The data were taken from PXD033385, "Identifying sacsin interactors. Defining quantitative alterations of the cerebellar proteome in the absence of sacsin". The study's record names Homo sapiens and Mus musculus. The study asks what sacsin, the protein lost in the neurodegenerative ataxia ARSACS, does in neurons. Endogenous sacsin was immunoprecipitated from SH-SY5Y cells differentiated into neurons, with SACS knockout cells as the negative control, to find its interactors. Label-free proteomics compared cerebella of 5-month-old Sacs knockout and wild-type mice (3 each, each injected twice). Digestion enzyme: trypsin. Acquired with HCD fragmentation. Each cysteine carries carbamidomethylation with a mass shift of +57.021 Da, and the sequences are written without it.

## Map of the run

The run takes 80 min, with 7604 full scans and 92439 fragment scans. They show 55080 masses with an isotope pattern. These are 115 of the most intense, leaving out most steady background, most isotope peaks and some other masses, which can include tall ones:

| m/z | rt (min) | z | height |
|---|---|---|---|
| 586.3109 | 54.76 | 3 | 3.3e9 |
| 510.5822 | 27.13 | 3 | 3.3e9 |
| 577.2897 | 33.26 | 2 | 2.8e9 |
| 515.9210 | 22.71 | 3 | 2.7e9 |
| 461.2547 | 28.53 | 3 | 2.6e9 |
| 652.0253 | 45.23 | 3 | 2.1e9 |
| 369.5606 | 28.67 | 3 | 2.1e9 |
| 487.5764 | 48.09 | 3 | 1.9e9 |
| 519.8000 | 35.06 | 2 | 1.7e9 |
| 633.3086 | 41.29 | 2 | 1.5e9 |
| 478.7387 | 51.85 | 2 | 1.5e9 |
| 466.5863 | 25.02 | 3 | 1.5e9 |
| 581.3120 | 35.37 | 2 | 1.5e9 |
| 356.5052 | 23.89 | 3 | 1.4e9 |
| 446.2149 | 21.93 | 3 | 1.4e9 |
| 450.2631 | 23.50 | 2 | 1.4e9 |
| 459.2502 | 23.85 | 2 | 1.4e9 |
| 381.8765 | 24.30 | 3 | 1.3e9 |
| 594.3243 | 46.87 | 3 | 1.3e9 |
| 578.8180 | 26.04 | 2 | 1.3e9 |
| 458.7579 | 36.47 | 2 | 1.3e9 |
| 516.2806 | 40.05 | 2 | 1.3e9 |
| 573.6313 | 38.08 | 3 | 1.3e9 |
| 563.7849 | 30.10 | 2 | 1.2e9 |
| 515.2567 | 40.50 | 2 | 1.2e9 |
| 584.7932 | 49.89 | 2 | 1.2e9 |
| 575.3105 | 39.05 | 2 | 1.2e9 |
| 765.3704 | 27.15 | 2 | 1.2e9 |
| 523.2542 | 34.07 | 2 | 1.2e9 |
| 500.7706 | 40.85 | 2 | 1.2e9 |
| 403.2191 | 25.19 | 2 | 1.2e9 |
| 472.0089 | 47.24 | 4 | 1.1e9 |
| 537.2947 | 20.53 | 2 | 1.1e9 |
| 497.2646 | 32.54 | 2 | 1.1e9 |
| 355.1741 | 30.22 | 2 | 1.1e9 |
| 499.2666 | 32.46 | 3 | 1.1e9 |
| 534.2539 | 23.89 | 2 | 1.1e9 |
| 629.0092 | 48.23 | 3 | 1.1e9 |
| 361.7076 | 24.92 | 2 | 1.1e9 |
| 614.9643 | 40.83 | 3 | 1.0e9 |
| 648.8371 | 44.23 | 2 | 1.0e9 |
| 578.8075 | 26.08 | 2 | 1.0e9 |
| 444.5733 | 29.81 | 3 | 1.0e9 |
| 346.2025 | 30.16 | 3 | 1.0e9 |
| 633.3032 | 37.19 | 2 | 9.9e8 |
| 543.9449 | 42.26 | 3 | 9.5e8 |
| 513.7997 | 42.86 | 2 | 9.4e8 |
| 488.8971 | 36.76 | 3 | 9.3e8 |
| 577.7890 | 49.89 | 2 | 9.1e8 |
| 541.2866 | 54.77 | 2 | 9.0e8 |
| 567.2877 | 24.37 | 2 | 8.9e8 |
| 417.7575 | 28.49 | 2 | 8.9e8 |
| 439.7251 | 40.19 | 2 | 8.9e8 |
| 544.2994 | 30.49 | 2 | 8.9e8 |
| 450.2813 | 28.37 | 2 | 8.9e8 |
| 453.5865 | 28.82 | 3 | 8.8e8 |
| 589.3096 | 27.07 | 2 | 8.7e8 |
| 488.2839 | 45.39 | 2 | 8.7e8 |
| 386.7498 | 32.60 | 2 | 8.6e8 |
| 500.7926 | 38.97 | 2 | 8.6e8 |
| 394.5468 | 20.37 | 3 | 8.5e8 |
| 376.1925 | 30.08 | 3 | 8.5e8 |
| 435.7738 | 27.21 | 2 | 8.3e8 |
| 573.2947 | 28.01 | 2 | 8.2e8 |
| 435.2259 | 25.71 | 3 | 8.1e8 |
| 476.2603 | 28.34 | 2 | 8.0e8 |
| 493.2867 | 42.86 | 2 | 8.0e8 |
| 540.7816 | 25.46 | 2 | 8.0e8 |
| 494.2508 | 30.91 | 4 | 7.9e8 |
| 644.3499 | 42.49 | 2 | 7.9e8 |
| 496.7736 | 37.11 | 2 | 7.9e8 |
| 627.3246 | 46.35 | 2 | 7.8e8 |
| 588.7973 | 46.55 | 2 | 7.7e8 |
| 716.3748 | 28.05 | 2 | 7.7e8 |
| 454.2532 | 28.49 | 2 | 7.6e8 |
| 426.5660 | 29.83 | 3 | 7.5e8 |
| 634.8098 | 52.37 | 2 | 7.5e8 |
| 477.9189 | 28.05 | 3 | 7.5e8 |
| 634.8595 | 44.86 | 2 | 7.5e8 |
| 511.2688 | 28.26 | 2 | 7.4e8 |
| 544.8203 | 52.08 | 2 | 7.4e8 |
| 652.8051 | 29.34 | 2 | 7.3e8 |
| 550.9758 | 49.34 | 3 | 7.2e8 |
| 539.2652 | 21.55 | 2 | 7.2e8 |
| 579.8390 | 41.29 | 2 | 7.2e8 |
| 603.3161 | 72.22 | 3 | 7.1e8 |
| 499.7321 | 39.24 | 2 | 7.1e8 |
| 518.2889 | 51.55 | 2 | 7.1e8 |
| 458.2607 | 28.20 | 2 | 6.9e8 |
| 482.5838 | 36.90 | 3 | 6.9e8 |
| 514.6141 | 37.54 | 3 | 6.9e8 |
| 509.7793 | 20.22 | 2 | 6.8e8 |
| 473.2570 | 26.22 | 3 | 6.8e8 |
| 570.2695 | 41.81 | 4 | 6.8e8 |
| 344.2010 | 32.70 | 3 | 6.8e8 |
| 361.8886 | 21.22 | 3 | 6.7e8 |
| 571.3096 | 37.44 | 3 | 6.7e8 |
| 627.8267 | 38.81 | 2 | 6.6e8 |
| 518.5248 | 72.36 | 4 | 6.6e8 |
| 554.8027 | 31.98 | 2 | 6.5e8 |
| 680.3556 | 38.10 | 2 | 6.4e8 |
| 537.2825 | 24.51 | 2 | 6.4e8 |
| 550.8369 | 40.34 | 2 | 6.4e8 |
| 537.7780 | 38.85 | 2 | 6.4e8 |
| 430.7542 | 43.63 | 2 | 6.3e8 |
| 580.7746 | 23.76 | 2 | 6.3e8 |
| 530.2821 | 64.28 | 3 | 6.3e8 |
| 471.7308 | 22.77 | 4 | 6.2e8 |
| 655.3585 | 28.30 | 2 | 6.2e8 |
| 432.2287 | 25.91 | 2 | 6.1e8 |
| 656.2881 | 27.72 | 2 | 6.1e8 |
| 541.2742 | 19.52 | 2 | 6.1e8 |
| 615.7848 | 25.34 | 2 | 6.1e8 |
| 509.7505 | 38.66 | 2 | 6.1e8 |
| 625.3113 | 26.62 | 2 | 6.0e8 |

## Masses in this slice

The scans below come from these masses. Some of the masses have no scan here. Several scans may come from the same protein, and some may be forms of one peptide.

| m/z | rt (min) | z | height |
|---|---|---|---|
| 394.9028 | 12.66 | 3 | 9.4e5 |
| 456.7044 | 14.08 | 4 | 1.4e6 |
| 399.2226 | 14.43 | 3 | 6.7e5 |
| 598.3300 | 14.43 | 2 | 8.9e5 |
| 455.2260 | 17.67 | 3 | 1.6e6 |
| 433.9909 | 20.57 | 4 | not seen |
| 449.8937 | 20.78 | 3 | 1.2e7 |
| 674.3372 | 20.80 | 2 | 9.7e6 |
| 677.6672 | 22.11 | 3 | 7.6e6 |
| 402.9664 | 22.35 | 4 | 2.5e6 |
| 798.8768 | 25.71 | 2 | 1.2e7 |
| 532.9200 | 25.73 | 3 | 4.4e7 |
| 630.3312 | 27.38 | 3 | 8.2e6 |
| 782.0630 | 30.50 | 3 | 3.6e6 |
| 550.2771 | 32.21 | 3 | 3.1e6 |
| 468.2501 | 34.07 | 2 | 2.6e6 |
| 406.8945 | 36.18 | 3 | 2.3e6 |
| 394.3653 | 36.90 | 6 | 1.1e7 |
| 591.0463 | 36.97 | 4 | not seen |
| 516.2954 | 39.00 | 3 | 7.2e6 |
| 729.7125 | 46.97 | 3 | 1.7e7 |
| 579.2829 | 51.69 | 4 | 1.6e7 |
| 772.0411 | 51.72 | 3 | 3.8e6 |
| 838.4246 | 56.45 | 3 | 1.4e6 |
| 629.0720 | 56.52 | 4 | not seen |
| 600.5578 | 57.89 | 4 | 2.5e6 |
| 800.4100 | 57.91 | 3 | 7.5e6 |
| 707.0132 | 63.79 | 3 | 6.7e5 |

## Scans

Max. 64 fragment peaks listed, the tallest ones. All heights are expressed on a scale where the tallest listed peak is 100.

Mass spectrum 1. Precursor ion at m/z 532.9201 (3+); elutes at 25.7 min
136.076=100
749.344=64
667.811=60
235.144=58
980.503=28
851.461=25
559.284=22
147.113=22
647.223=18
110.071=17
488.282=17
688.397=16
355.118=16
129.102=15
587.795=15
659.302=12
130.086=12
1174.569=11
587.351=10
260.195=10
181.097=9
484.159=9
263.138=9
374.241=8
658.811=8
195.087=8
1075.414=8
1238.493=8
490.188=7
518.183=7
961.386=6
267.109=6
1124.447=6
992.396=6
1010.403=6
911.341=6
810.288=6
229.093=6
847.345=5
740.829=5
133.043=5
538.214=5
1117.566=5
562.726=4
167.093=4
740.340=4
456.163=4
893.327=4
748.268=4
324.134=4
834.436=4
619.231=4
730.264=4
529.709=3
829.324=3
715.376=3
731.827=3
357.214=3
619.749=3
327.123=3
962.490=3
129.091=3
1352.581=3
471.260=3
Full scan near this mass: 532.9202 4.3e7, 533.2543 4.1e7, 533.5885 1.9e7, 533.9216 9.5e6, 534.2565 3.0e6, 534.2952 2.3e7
First choice: VYCGHEYTVNNLK - 99%
Identified fragments:
147.113 → y1
260.195 → y2
374.241 → y3
488.282 → y4
587.351 → y5
688.397 → y6
851.461 → y7
980.503 → y8
1117.566 → y9
559.284 → y9^2+
587.795 → y10^2+
667.811 → y11^2+
749.344 → y12^2+
263.138 → b2
1010.403 → b8
129.102 → y1-H2O
130.086 → y1-NH3
357.214 → y3-NH3
471.260 → y4-NH3
834.436 → y7-NH3
962.490 → y8-H2O
658.811 → y11-H2O^2+
659.302 → y11-NH3^2+
740.340 → y12-H2O^2+
740.829 → y12-NH3^2+
992.396 → b8-H2O
235.144 → a2
167.093 → int. GH-CO
195.087 → int. GH
229.093 → int. NN
267.109 → int. HE
355.118 → int. CGH
484.159 → int. CGHE
518.183 → int. YCGH
110.071 → imm(H)
133.043 → imm(C(cam))
136.076 → imm(Y)

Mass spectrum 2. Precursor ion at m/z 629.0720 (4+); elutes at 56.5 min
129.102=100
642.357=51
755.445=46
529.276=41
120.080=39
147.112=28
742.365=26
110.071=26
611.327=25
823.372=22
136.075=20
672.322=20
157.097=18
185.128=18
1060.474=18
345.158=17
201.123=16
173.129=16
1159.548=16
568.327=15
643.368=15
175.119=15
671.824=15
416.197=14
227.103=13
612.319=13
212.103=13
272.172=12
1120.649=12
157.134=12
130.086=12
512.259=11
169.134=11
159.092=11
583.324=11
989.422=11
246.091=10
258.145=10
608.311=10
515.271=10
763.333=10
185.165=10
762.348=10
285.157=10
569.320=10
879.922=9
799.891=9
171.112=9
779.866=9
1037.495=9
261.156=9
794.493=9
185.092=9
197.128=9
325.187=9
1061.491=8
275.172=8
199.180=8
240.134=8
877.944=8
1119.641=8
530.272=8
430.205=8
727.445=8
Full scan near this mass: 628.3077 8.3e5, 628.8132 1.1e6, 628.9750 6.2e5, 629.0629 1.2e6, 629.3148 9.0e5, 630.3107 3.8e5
First choice: GRESVLIISTDPAHNISDAFDQK - 99%
Identified fragments:
147.112 → y1
275.172 → y2
608.311 → y5
1037.495 → y9
671.824 → y12^2+
779.866 → y14^2+
823.372 → y15^2+
879.922 → y16^2+
430.205 → b4
529.276 → b5
642.357 → b6
755.445 → b7
129.102 → y1-H2O
130.086 → y1-NH3
258.145 → y2-NH3
727.445 → a7
110.071 → imm(H)
120.080 → imm(F)
672.322 → y12^2+ isotope

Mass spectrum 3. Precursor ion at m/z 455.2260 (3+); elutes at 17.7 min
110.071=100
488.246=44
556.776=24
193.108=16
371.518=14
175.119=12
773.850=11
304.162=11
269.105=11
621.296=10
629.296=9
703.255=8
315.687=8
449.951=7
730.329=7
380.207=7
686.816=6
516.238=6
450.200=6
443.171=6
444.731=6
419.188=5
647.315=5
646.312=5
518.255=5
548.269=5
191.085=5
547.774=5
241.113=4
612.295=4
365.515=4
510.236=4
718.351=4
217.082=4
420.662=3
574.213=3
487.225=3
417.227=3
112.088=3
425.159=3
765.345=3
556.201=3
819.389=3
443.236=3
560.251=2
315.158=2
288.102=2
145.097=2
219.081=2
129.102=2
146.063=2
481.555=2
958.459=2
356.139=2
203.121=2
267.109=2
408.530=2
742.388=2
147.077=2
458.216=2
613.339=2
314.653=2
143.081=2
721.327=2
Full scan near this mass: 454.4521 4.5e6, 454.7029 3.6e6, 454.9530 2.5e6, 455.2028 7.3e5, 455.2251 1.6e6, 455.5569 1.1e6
First choice: RM[Oxidation]IETAQVDER - 90%
Identified fragments:
175.119 → y1
304.162 → y2
419.188 → y3
518.255 → y4
646.312 → y5
417.227 → b3
647.315 → b5
718.351 → b6
314.653 → y5-H2O^2+
629.296 → b5-H2O
315.158 → b5-H2O^2+
112.088 → imm(R-NH3)
Likely interfering peptide: HMSSMEHSEEGLRER [z=4] - b2 269.105, b3 356.139, b4 443.171, b5 574.213, b6 703.255

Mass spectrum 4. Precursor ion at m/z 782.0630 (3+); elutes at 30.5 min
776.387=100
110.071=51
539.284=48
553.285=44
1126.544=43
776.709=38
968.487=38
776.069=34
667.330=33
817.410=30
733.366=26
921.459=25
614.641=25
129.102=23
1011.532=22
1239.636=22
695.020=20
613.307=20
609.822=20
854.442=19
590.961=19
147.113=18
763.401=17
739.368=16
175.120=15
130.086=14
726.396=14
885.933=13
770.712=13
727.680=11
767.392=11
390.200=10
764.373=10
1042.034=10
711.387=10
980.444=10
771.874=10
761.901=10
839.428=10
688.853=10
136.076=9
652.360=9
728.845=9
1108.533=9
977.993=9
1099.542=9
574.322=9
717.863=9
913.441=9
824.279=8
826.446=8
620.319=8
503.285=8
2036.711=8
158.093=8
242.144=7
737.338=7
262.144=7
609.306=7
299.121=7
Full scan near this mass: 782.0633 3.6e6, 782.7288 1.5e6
First choice: AAQRADLQNHLDTAQHALQDK - 99%
Identified fragments:
147.113 → y1
262.144 → y2
390.200 → y3
503.285 → y4
574.322 → y5
711.387 → y6
839.428 → y7
1011.532 → y9
1126.544 → y10
1239.636 → y11
620.319 → y11^2+
688.853 → y12^2+
613.307 → b6
726.396 → b7
854.442 → b8
968.487 → b9
553.285 → b10^2+
609.822 → b11^2+
667.330 → b12^2+
717.863 → b13^2+
817.410 → b15^2+
885.933 → b16^2+
921.459 → b17^2+
977.993 → b18^2+
1042.034 → b19^2+
1099.542 → b20^2+
129.102 → y1-H2O
130.086 → y1-NH3
1108.533 → y10-H2O
776.069 → parent-H2O^3+
776.387 → parent-NH3^3+
110.071 → imm(H)

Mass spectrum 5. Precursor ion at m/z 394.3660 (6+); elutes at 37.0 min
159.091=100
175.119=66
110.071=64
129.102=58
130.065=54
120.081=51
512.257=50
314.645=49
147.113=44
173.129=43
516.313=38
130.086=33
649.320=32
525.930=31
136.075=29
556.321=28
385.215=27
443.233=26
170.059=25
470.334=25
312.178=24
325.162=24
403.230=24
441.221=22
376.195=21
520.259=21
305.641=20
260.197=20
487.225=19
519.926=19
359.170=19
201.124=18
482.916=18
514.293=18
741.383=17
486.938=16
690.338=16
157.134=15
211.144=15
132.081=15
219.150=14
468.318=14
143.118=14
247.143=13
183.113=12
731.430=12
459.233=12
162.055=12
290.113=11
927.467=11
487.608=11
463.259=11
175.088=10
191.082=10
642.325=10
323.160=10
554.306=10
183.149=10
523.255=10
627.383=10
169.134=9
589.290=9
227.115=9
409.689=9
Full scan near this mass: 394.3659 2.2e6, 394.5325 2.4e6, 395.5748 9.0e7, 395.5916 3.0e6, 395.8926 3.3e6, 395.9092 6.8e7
First choice: LSRDQWEDRIQVWHAEHR - 90%
Identified fragments:
175.119 → y1
312.178 → y2
441.221 → y3
512.257 → y4
649.320 → y5
325.162 → y5^2+
482.916 → y11^3+
525.930 → y12^3+
201.124 → b2
409.689 → y6-NH3^2+
523.255 → y8-NH3^2+
183.113 → b2-H2O
173.129 → a2
359.170 → int. SRD
487.225 → int. SRDQ
110.071 → imm(H)
159.091 → imm(W)

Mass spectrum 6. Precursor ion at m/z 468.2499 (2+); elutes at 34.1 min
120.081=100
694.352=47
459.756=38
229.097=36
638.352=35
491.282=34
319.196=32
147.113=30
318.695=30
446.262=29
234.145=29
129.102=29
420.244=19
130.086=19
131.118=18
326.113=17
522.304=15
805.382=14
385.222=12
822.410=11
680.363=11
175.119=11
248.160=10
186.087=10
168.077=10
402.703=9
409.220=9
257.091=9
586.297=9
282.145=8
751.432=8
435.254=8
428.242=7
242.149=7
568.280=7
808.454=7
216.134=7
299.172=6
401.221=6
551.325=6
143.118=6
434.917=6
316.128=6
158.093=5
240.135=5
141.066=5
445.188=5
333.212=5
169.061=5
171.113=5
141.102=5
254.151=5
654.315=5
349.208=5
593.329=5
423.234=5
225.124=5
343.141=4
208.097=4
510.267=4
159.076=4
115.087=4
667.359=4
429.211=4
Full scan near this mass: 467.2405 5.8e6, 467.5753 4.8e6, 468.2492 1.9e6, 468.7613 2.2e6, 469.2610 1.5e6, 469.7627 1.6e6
First choice: LQGDLSFR - 99%
Identified fragments:
175.119 → y1
409.220 → y3
522.304 → y4
694.352 → y6
822.410 → y7
242.149 → b2
299.172 → b3
158.093 → y1-NH3
805.382 → y7-NH3
402.703 → y7-H2O^2+
225.124 → b2-NH3
282.145 → b3-NH3
120.081 → imm(F)

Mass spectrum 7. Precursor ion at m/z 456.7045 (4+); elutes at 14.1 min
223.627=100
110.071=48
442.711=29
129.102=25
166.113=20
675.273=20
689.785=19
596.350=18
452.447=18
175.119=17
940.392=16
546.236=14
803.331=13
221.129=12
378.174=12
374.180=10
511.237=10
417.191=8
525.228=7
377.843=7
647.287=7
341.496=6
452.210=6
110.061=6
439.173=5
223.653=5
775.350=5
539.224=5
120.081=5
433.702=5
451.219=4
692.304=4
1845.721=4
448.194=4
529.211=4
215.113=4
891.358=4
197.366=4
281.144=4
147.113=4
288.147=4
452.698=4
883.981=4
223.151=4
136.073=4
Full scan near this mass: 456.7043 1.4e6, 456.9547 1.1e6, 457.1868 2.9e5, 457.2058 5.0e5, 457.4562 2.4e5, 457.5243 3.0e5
First choice: RMEEEQHHWDDRR - 99%
Identified fragments:
175.119 → y1
166.113 → y2^2+
223.627 → y3^2+
281.144 → y4^2+
374.180 → y5^2+
442.711 → y6^2+
511.237 → y7^2+
288.147 → b2
417.191 → b3
546.236 → b4
675.273 → b5
803.331 → b6
940.392 → b7
539.224 → b8^2+
689.785 → b10^2+
215.113 → y3-NH3^2+
433.702 → y6-H2O^2+
529.211 → b4-NH3
452.210 → parent-H2O^4+
452.447 → parent-NH3^4+
439.173 → int. HWD
110.071 → imm(H)
452.698 → parent-NH3^4+ isotope

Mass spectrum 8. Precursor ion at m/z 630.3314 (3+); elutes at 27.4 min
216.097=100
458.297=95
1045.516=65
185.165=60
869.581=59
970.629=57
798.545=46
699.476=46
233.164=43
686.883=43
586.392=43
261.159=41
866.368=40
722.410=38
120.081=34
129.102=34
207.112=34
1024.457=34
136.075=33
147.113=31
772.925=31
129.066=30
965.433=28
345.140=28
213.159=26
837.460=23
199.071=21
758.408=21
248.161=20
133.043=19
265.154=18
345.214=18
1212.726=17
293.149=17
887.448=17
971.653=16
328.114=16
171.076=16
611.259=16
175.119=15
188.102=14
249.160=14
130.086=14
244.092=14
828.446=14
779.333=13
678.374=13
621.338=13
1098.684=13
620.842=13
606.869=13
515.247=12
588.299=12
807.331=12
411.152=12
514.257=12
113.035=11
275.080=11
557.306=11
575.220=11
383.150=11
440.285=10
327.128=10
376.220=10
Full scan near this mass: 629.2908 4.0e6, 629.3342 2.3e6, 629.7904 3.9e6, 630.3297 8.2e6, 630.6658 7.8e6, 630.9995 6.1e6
First choice: TNETACNQTAVIKPLTK - 99%
Identified fragments:
147.113 → y1
248.161 → y2
458.297 → y4
586.392 → y5
699.476 → y6
798.545 → y7
869.581 → y8
970.629 → y9
1098.684 → y10
1212.726 → y11
606.869 → y11^2+
686.883 → y12^2+
772.925 → y14^2+
216.097 → b2
345.140 → b3
129.102 → y1-H2O
130.086 → y1-NH3
440.285 → y4-H2O
678.374 → y12-NH3^2+
828.446 → y15-H2O^2+
199.071 → b2-NH3
327.128 → b3-H2O
328.114 → b3-NH3
188.102 → a2
185.165 → int. VI-CO
213.159 → int. VI
244.092 → int. NE
275.080 → int. CN
133.043 → imm(C(cam))

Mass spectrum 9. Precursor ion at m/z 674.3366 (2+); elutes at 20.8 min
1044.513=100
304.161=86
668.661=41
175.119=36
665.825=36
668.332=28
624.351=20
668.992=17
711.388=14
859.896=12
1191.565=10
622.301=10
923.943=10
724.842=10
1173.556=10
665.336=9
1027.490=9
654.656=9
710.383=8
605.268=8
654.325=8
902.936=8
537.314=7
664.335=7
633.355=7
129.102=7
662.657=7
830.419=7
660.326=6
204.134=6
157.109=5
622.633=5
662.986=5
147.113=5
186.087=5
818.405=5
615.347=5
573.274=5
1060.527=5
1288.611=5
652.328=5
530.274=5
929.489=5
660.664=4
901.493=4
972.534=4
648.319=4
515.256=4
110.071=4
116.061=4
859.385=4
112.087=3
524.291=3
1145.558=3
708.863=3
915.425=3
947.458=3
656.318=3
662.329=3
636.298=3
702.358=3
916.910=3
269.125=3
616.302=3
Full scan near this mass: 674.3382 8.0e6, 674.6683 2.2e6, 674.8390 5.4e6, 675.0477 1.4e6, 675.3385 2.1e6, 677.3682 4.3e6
Against scan 3, the neutral mass is about 16.00 Da lighter. The peaks in common include that scan's y1 and y2. Moved by the same mass: scan 3's b6 to 702.358.
First choice: RMIETAQVDER - 99%
Identified fragments:
175.119 → y1
304.161 → y2
818.405 → y7
1060.527 → y9
1191.565 → y10
530.274 → b4
702.358 → b6
830.419 → b7
929.489 → b8
1044.513 → b9
1173.556 → b10
157.109 → y1-H2O
1027.490 → b9-NH3
901.493 → a8
1145.558 → a10
665.336 → parent-H2O^2+
665.825 → parent-NH3^2+
112.087 → imm(R-NH3)

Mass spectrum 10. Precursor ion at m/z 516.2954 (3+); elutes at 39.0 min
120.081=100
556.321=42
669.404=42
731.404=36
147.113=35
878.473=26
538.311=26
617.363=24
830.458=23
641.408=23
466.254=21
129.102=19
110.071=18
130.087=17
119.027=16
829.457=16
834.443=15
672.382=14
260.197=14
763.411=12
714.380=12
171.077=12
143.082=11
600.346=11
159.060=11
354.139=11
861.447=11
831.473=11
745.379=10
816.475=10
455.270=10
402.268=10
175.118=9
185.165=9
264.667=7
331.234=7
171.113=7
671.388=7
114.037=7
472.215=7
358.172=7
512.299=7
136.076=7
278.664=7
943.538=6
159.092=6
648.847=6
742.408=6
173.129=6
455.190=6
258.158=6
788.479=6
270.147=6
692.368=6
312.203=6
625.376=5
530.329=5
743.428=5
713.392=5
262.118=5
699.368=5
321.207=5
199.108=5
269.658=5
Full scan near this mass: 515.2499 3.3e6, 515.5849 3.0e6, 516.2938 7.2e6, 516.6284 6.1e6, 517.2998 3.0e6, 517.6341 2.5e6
First choice: GRQLTIFNSQAAIK - 99%
Identified fragments:
147.113 → y1
260.197 → y2
331.234 → y3
402.268 → y4
530.329 → y5
617.363 → y6
731.404 → y7
878.473 → y8
455.270 → b4
556.321 → b5
278.664 → b5^2+
669.404 → b6
816.475 → b7
129.102 → y1-H2O
130.087 → y1-NH3
713.392 → y7-H2O
714.380 → y7-NH3
861.447 → y8-NH3
538.311 → b5-H2O
269.658 → b5-H2O^2+
270.147 → b5-NH3^2+
692.368 → b13-NH3^2+
641.408 → a6
788.479 → a7
143.082 → int. AA
262.118 → int. FN
358.172 → int. SQAA
120.081 → imm(F)

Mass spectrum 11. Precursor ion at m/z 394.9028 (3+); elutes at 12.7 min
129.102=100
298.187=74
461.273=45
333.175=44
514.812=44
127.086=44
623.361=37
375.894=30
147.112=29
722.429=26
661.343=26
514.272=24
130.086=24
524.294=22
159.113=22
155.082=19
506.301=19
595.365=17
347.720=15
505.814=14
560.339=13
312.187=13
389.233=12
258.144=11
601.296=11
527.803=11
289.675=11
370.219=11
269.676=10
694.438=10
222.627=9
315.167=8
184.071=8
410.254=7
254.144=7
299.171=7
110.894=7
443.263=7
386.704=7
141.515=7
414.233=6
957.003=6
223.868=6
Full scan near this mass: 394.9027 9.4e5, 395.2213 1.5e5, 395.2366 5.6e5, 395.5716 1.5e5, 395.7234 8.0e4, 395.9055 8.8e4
First choice: GPVRNVVKGEK - 99%
Identified fragments:
147.112 → y1
333.175 → y3
461.273 → y4
560.339 → y5
514.812 → y9^2+
375.894 → y10^3+
155.082 → b2
410.254 → b4
524.294 → b5
623.361 → b6
312.187 → b6^2+
722.429 → b7
129.102 → y1-H2O
130.086 → y1-NH3
258.144 → y2-H2O
315.167 → y3-H2O
443.263 → y4-H2O
222.627 → y4-NH3^2+
505.814 → y9-H2O^2+
506.301 → y9-NH3^2+
127.086 → a2
595.365 → a6
694.438 → a7
389.233 → parent-NH3^3+
370.219 → int. VRN
414.233 → int. VKGE

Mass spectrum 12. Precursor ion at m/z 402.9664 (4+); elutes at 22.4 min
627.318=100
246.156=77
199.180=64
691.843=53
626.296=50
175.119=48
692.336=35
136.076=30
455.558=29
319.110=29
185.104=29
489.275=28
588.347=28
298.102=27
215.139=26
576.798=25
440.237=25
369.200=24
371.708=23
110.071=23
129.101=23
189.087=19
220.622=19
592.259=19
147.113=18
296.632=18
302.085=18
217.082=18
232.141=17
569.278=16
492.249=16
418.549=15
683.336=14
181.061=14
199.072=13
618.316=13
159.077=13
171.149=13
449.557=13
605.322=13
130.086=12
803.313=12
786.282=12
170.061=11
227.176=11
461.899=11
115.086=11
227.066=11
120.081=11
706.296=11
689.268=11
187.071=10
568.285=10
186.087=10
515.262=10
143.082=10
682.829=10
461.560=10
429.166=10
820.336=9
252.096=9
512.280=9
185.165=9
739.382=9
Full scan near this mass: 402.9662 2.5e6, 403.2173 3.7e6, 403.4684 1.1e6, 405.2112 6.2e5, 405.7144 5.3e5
First choice: LLETERQLGEAHGR - 99%
Identified fragments:
175.119 → y1
232.141 → y2
369.200 → y3
185.104 → y3^2+
440.237 → y4
220.622 → y4^2+
569.278 → y5
626.296 → y6
739.382 → y7
512.280 → y9^2+
576.798 → y10^2+
627.318 → y11^2+
418.549 → y11^3+
691.843 → y12^2+
461.560 → y12^3+
227.176 → b2
371.708 → b6^2+
568.285 → y10-NH3^2+
618.316 → y11-H2O^2+
682.829 → y12-H2O^2+
683.336 → y12-NH3^2+
199.180 → a2
159.077 → int. GE-CO
187.071 → int. GE
110.071 → imm(H)

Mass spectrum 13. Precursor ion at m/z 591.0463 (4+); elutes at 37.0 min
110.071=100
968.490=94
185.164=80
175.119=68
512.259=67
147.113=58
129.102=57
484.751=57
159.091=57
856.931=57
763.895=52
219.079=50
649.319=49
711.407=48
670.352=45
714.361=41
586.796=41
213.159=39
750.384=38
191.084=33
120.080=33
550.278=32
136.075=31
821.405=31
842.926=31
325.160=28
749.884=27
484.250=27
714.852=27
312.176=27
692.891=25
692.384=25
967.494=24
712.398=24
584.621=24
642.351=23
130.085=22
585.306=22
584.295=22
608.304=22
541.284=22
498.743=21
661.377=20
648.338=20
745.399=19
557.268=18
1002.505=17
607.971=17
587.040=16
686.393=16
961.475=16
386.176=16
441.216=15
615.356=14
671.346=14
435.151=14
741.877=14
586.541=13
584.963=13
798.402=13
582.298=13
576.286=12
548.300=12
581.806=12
Same neutral mass as scan 5, in a different charge state and at about the same time. Shared peaks include scan 5's y1, y2, y3, y4, y5 and y5^2+.
First choice: LSRDQWEDRIQVWHAEHR - 90%
Identified fragments:
175.119 → y1
312.176 → y2
441.216 → y3
512.259 → y4
649.319 → y5
325.160 → y5^2+
714.361 → b11^2+
763.895 → b12^2+
856.931 → b13^2+
714.852 → y11-H2O^2+
582.298 → b5-H2O
586.541 → parent-H2O^4+
586.796 → parent-NH3^4+
110.071 → imm(H)
159.091 → imm(W)

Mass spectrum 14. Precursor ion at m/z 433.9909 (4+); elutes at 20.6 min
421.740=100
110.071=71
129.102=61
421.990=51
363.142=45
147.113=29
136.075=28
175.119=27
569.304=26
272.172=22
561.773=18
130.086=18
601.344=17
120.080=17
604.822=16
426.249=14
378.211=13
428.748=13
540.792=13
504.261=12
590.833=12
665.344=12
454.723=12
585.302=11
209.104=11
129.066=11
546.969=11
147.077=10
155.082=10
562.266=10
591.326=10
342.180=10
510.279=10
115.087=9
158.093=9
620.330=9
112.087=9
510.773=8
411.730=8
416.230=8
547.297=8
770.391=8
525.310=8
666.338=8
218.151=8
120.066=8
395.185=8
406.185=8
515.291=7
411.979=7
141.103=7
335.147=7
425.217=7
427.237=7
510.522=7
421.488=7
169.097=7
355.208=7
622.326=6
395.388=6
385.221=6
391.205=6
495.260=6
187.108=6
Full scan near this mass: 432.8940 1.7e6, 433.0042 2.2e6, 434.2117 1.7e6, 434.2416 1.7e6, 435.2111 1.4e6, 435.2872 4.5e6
First choice: RILVDRDPDGAVAHAK - 90%
Identified fragments:
147.113 → y1
218.151 → y2
355.208 → y3
426.249 → y4
525.310 → y5
540.792 → b9^2+
569.304 → b10^2+
604.822 → b11^2+
129.102 → y1-H2O
130.086 → y1-NH3
110.071 → imm(H)
112.087 → imm(R-NH3)

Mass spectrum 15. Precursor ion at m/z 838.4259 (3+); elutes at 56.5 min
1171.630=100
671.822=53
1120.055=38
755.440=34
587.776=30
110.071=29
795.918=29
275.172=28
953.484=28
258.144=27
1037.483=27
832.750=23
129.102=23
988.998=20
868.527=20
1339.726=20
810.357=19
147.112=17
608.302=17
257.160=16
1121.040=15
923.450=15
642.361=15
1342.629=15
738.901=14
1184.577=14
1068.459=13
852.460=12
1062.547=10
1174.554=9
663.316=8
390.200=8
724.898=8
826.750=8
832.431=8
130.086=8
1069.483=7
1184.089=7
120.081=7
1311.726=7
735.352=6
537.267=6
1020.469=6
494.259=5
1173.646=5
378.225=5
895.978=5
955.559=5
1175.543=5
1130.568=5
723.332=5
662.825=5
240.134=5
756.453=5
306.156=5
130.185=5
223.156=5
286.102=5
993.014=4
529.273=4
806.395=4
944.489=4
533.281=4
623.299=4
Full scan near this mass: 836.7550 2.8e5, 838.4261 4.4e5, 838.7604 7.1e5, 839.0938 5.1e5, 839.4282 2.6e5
Same neutral mass as scan 2, in a different charge state and at about the same time. Recurring here: scan 2's b5, b6, b7, y1, y2, y5, y9 and y12^2+.
First choice: GRESVLIISTDPAHNISDAFDQK - 99%
Identified fragments:
147.112 → y1
275.172 → y2
390.200 → y3
537.267 → y4
608.302 → y5
723.332 → y6
810.357 → y7
923.450 → y8
1037.483 → y9
1174.554 → y10
587.776 → y10^2+
623.299 → y11^2+
1342.629 → y12
671.822 → y12^2+
993.014 → y18^2+
529.273 → b5
642.361 → b6
755.440 → b7
378.225 → b7^2+
868.527 → b8
955.559 → b9
1171.630 → b11
1339.726 → b13
738.901 → b14^2+
795.918 → b15^2+
852.460 → b16^2+
895.978 → b17^2+
953.484 → b18^2+
988.998 → b19^2+
1062.547 → b20^2+
1120.055 → b21^2+
1184.089 → b22^2+
129.102 → y1-H2O
130.086 → y1-NH3
257.160 → y2-H2O
258.144 → y2-NH3
1020.469 → y9-NH3
662.825 → y12-H2O^2+
663.316 → y12-NH3^2+
944.489 → b18-H2O^2+
1311.726 → a13
832.431 → parent-H2O^3+
832.750 → parent-NH3^3+
306.156 → int. PAH
533.281 → int. PAHNI
110.071 → imm(H)
120.081 → imm(F)

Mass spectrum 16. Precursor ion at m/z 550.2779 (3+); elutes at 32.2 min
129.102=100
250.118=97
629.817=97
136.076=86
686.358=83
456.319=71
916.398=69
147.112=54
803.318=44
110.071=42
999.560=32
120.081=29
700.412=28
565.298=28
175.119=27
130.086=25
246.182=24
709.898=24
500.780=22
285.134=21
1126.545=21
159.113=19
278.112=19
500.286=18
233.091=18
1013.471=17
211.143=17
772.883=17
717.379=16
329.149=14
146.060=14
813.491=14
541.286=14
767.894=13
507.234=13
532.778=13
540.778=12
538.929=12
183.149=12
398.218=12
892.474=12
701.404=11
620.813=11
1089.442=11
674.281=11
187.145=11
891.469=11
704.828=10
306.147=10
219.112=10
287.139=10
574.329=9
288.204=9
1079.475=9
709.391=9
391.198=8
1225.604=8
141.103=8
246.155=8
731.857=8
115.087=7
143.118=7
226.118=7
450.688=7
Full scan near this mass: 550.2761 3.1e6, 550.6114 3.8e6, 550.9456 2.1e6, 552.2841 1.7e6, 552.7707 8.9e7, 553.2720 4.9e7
First choice: NYIEERSGEDPLVK - 99%
Identified fragments:
147.112 → y1
246.182 → y2
456.319 → y4
500.780 → y9^2+
565.298 → y10^2+
629.817 → y11^2+
686.358 → y12^2+
767.894 → y13^2+
278.112 → b2
391.198 → b3
129.102 → y1-H2O
130.086 → y1-NH3
620.813 → y11-H2O^2+
250.118 → a2
183.149 → int. PL-CO
211.143 → int. PL
136.076 → imm(Y)

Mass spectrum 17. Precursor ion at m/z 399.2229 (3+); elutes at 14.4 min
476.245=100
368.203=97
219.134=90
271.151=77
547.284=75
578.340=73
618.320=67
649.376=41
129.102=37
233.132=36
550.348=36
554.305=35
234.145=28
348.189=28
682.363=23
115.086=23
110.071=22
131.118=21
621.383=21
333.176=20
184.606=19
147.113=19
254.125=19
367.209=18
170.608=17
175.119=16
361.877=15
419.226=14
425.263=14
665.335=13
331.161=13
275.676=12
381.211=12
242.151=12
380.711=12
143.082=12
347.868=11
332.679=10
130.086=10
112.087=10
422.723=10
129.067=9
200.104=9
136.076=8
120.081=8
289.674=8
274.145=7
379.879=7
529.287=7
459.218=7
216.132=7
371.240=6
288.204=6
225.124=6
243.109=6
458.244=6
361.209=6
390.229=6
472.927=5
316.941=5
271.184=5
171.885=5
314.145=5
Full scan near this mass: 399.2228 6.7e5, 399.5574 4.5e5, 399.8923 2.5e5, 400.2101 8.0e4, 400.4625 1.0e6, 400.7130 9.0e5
First choice: NRPPLAAGANSK - 99%
Identified fragments:
147.113 → y1
234.145 → y2
348.189 → y3
419.226 → y4
476.245 → y5
547.284 → y6
274.145 → y6^2+
618.320 → y7
361.209 → y11^3+
271.151 → b2
368.203 → b3
184.606 → b3^2+
233.132 → b4^2+
578.340 → b5
289.674 → b5^2+
649.376 → b6
129.102 → y1-H2O
130.086 → y1-NH3
216.132 → y2-H2O
331.161 → y3-NH3
459.218 → y5-NH3
254.125 → b2-NH3
380.711 → b8-NH3^2+
550.348 → a5
621.383 → a6
115.086 → int. AA-CO
129.067 → int. AG
143.082 → int. AA
200.104 → int. AAG
243.109 → int. GAN
314.145 → int. AGAN
112.087 → imm(R-NH3)

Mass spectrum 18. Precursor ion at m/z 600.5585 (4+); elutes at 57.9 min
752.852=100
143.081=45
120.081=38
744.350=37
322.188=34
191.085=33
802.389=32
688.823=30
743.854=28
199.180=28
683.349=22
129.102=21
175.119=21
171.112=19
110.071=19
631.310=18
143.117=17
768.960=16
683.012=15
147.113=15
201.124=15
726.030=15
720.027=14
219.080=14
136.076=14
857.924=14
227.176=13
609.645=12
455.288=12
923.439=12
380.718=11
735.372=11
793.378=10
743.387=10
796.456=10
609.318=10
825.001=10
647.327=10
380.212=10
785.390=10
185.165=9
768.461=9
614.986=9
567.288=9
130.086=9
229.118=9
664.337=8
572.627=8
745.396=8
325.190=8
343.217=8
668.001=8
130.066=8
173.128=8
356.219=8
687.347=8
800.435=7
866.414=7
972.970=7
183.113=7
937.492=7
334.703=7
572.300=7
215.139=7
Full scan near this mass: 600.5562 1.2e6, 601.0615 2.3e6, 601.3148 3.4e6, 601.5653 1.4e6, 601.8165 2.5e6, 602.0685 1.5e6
First choice: ILEVVNQVQDEERSLQSQER - 99%
Identified fragments:
175.119 → y1
631.310 → y10^2+
688.823 → y11^2+
752.852 → y12^2+
802.389 → y13^2+
866.414 → y14^2+
923.439 → y15^2+
972.970 → y16^2+
227.176 → b2
356.219 → b3
455.288 → b4
796.456 → b7
743.854 → y12-H2O^2+
793.378 → y13-H2O^2+
199.180 → a2
768.461 → a7
744.350 → y12-H2O^2+ isotope

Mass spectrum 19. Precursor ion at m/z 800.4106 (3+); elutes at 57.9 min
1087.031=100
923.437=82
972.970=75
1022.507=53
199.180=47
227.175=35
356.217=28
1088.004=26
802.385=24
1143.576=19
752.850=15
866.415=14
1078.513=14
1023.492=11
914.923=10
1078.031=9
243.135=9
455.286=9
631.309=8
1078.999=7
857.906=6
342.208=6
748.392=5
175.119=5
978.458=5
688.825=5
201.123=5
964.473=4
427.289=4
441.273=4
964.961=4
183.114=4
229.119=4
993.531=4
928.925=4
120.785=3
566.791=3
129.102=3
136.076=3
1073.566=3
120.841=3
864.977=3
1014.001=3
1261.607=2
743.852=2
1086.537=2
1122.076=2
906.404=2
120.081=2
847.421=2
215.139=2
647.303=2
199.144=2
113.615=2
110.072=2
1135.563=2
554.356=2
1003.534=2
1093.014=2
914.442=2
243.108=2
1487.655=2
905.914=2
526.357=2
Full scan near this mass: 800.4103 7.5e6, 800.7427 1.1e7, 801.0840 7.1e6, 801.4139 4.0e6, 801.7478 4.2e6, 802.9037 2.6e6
The same neutral mass as scan 18, in a different charge state and at about the same time. Shared peaks include scan 18's y1, y10^2+, y11^2+, y12^2+, y13^2+, y14^2+, y15^2+ and y16^2+.
First choice: ILEVVNQVQDEERSLQSQER - 99%
Identified fragments:
175.119 → y1
647.303 → y5
847.421 → y7
1003.534 → y8
566.791 → y9^2+
1261.607 → y10
631.309 → y10^2+
688.825 → y11^2+
752.850 → y12^2+
802.385 → y13^2+
866.415 → y14^2+
923.437 → y15^2+
972.970 → y16^2+
1022.507 → y17^2+
1087.031 → y18^2+
1143.576 → y19^2+
227.175 → b2
356.217 → b3
455.286 → b4
554.356 → b5
1487.655 → y12-NH3
743.852 → y12-H2O^2+
857.906 → y14-NH3^2+
914.442 → y15-H2O^2+
914.923 → y15-NH3^2+
1014.001 → y17-NH3^2+
1078.031 → y18-H2O^2+
1078.513 → y18-NH3^2+
199.180 → a2
427.289 → a4
526.357 → a5
183.114 → int. SL-H2O
199.144 → int. VV
201.123 → int. SL
215.139 → int. LE-CO
229.119 → int. EV
243.108 → int. NQ
243.135 → int. LE
441.273 → int. LEVV

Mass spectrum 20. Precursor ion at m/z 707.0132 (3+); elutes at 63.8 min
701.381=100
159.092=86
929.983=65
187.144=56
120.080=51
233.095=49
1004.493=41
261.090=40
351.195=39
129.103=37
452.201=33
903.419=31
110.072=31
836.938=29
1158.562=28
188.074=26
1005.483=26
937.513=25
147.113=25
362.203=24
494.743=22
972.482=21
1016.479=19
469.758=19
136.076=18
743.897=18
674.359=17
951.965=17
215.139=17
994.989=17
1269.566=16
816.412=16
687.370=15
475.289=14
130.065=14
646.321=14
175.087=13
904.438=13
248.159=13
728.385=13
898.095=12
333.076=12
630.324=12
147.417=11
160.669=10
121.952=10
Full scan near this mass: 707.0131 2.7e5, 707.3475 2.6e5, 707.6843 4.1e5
First choice: MEWWNRLVTSDPEINTK - 99%
Identified fragments:
147.113 → y1
248.159 → y2
362.203 → y3
475.289 → y4
701.381 → y6
351.195 → y6^2+
816.412 → y7
1004.493 → y9
743.897 → y13^2+
836.938 → y14^2+
929.983 → y15^2+
261.090 → b2
452.201 → b6^2+
1016.479 → b7
129.103 → y1-H2O
233.095 → a2
159.092 → imm(W)

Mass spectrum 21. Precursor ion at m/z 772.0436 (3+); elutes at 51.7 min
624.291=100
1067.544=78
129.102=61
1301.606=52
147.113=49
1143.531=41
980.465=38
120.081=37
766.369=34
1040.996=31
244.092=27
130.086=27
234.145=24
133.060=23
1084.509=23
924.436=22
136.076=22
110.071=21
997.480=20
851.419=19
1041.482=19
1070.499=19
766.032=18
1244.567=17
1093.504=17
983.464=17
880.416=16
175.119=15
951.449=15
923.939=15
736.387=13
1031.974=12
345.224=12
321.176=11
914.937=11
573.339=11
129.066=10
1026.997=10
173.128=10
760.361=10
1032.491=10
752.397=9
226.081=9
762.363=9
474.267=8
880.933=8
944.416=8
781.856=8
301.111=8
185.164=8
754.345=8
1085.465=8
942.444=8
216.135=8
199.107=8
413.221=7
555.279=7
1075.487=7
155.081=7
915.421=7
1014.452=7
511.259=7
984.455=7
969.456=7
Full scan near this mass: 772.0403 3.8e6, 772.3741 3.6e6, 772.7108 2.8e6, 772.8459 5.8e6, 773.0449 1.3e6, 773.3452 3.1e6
First choice: GAAGRPLELSDFRMEESFSSK - 99%
Identified fragments:
147.113 → y1
234.145 → y2
321.176 → y3
555.279 → y5
944.416 → y8
624.291 → y10^2+
781.856 → y13^2+
951.449 → y16^2+
129.066 → b2
413.221 → b5
752.397 → b8
1067.544 → b11
880.416 → b16^2+
923.939 → b17^2+
997.480 → b18^2+
1040.996 → b19^2+
1084.509 → b20^2+
129.102 → y1-H2O
130.086 → y1-NH3
216.135 → y2-H2O
942.444 → y16-H2O^2+
914.937 → b17-H2O^2+
915.421 → b17-NH3^2+
1031.974 → b19-H2O^2+
1032.491 → b19-NH3^2+
1075.487 → b20-H2O^2+
766.032 → parent-H2O^3+
766.369 → parent-NH3^3+
120.081 → imm(F)
924.436 → b17^2+ isotope

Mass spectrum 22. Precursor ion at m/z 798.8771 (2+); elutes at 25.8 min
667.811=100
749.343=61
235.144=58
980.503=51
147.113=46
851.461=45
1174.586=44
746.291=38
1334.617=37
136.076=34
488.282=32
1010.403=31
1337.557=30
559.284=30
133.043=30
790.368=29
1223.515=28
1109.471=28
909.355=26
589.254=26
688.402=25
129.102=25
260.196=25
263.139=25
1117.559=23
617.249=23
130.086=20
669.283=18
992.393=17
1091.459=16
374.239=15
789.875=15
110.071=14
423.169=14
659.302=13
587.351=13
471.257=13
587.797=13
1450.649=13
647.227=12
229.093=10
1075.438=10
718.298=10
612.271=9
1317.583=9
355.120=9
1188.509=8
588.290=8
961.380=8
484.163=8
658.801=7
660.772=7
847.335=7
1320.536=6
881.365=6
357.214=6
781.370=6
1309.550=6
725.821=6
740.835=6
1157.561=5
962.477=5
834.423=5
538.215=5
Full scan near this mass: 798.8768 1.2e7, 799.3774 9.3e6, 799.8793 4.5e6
Same neutral mass as scan 1, in a different charge state and at about the same time. Recurring here: scan 1's y6, y7, y8, y9, y9^2+, y10^2+, y11^2+ and y12^2+.
First choice: VYCGHEYTVNNLK - 99%
Identified fragments:
147.113 → y1
260.196 → y2
374.239 → y3
488.282 → y4
587.351 → y5
688.402 → y6
851.461 → y7
980.503 → y8
1117.559 → y9
559.284 → y9^2+
1174.586 → y10
587.797 → y10^2+
1334.617 → y11
667.811 → y11^2+
749.343 → y12^2+
263.139 → b2
423.169 → b3
617.249 → b5
746.291 → b6
909.355 → b7
1010.403 → b8
1109.471 → b9
1223.515 → b10
1337.557 → b11
669.283 → b11^2+
1450.649 → b12
725.821 → b12^2+
129.102 → y1-H2O
130.086 → y1-NH3
357.214 → y3-NH3
471.257 → y4-NH3
1157.561 → y10-NH3
1317.583 → y11-NH3
658.801 → y11-H2O^2+
659.302 → y11-NH3^2+
740.835 → y12-NH3^2+
992.393 → b8-H2O
1091.459 → b9-H2O
1320.536 → b11-NH3
660.772 → b11-NH3^2+
235.144 → a2
589.254 → a5
718.298 → a6
881.365 → a7
789.875 → parent-H2O^2+
790.368 → parent-NH3^2+
229.093 → int. NN
355.120 → int. CGH
484.163 → int. CGHE
110.071 → imm(H)
133.043 → imm(C(cam))
136.076 → imm(Y)

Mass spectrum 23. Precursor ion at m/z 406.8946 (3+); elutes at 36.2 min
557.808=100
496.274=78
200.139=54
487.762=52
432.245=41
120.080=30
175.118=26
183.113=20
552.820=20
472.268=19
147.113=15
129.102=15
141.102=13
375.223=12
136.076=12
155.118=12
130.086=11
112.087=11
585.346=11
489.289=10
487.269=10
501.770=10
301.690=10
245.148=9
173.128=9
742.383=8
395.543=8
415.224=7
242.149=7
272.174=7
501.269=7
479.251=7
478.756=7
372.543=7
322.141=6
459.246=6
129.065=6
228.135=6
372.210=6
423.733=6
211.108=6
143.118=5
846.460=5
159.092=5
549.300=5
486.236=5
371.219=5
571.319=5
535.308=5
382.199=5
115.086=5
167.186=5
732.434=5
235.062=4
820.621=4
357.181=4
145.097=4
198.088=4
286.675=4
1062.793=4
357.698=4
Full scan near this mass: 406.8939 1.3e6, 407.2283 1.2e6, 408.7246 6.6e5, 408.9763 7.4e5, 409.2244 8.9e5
First choice: NLQNFITGRR - 99%
Identified fragments:
175.118 → y1
489.289 → y4
245.148 → y4^2+
301.690 → y5^2+
375.223 → y6^2+
432.245 → y7^2+
496.274 → y8^2+
552.820 → y9^2+
228.135 → b2
585.346 → y5-NH3
846.460 → y7-NH3
423.733 → y7-NH3^2+
487.269 → y8-H2O^2+
487.762 → y8-NH3^2+
211.108 → b2-NH3
200.139 → a2
242.149 → int. LQ
112.087 → imm(R-NH3)
120.080 → imm(F)

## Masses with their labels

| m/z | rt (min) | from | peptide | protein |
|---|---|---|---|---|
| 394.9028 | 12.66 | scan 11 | GPVRNVVKGEK | Tmod2 |
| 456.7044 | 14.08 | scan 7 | RMEEEQHHWDDRR | Zfr |
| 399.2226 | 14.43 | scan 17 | NRPPLAAGANSK | Tmpo |
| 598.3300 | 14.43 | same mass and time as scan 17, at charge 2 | NRPPLAAGANSK | Tmpo |
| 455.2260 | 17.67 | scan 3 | RM[Oxidation]IETAQVDER | Rab21 |
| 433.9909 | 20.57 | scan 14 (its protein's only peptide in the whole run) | RILVDRDPDGAVAHAK | Pold1 (rests on one peptide) |
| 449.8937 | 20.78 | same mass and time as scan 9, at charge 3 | RMIETAQVDER | Rab21 |
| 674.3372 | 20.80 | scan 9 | RMIETAQVDER | Rab21 |
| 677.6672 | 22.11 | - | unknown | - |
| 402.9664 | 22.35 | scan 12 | LLETERQLGEAHGR | Eea1 |
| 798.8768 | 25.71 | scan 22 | VYCGHEYTVNNLK | Hagh |
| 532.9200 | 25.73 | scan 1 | VYCGHEYTVNNLK | Hagh |
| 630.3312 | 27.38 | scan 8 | TNETACNQTAVIKPLTK | Grm1 |
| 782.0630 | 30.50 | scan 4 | AAQRADLQNHLDTAQHALQDK | Eea1 |
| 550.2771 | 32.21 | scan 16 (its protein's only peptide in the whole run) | NYIEERSGEDPLVK | Gng11 (rests on one peptide) |
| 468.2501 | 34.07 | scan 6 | LQGDLSFR | Nrxn2 |
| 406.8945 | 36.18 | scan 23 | NLQNFITGRR | Cnksr2 |
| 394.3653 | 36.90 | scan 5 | LSRDQWEDRIQVWHAEHR | Ezr |
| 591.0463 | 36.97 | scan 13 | LSRDQWEDRIQVWHAEHR | Ezr |
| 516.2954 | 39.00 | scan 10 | GRQLTIFNSQAAIK | Nrxn2 |
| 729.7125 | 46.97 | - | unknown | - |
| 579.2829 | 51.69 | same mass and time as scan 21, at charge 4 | GAAGRPLELSDFRMEESFSSK | Tmpo |
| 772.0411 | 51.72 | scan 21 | GAAGRPLELSDFRMEESFSSK | Tmpo |
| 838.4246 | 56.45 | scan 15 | GRESVLIISTDPAHNISDAFDQK | Get3 |
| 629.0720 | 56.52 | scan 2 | GRESVLIISTDPAHNISDAFDQK | Get3 |
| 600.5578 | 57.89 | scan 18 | ILEVVNQVQDEERSLQSQER | Endod1 |
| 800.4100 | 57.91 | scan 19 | ILEVVNQVQDEERSLQSQER | Endod1 |
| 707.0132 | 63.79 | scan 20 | MEWWNRLVTSDPEINTK | Nudc |

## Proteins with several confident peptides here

- Scans 4 and 12: 2 peptides of Early endosome antigen 1 (Eea1, Q8BL66). These scans cover residues 423-436 and 659-679 of its 1411 residues.
- Scans 6 and 10: 2 peptides of Neurexin-2 (Nrxn2, E9Q7X7). These scans cover residues 478-485 and 1283-1296 of its 1710 residues.
- Scans 17 and 21: 2 peptides of Lamina-associated polypeptide 2, isoforms beta/delta/epsilon/gamma (Tmpo, Q61029). These scans cover residues 49-60 and 368-388 of its 452 residues.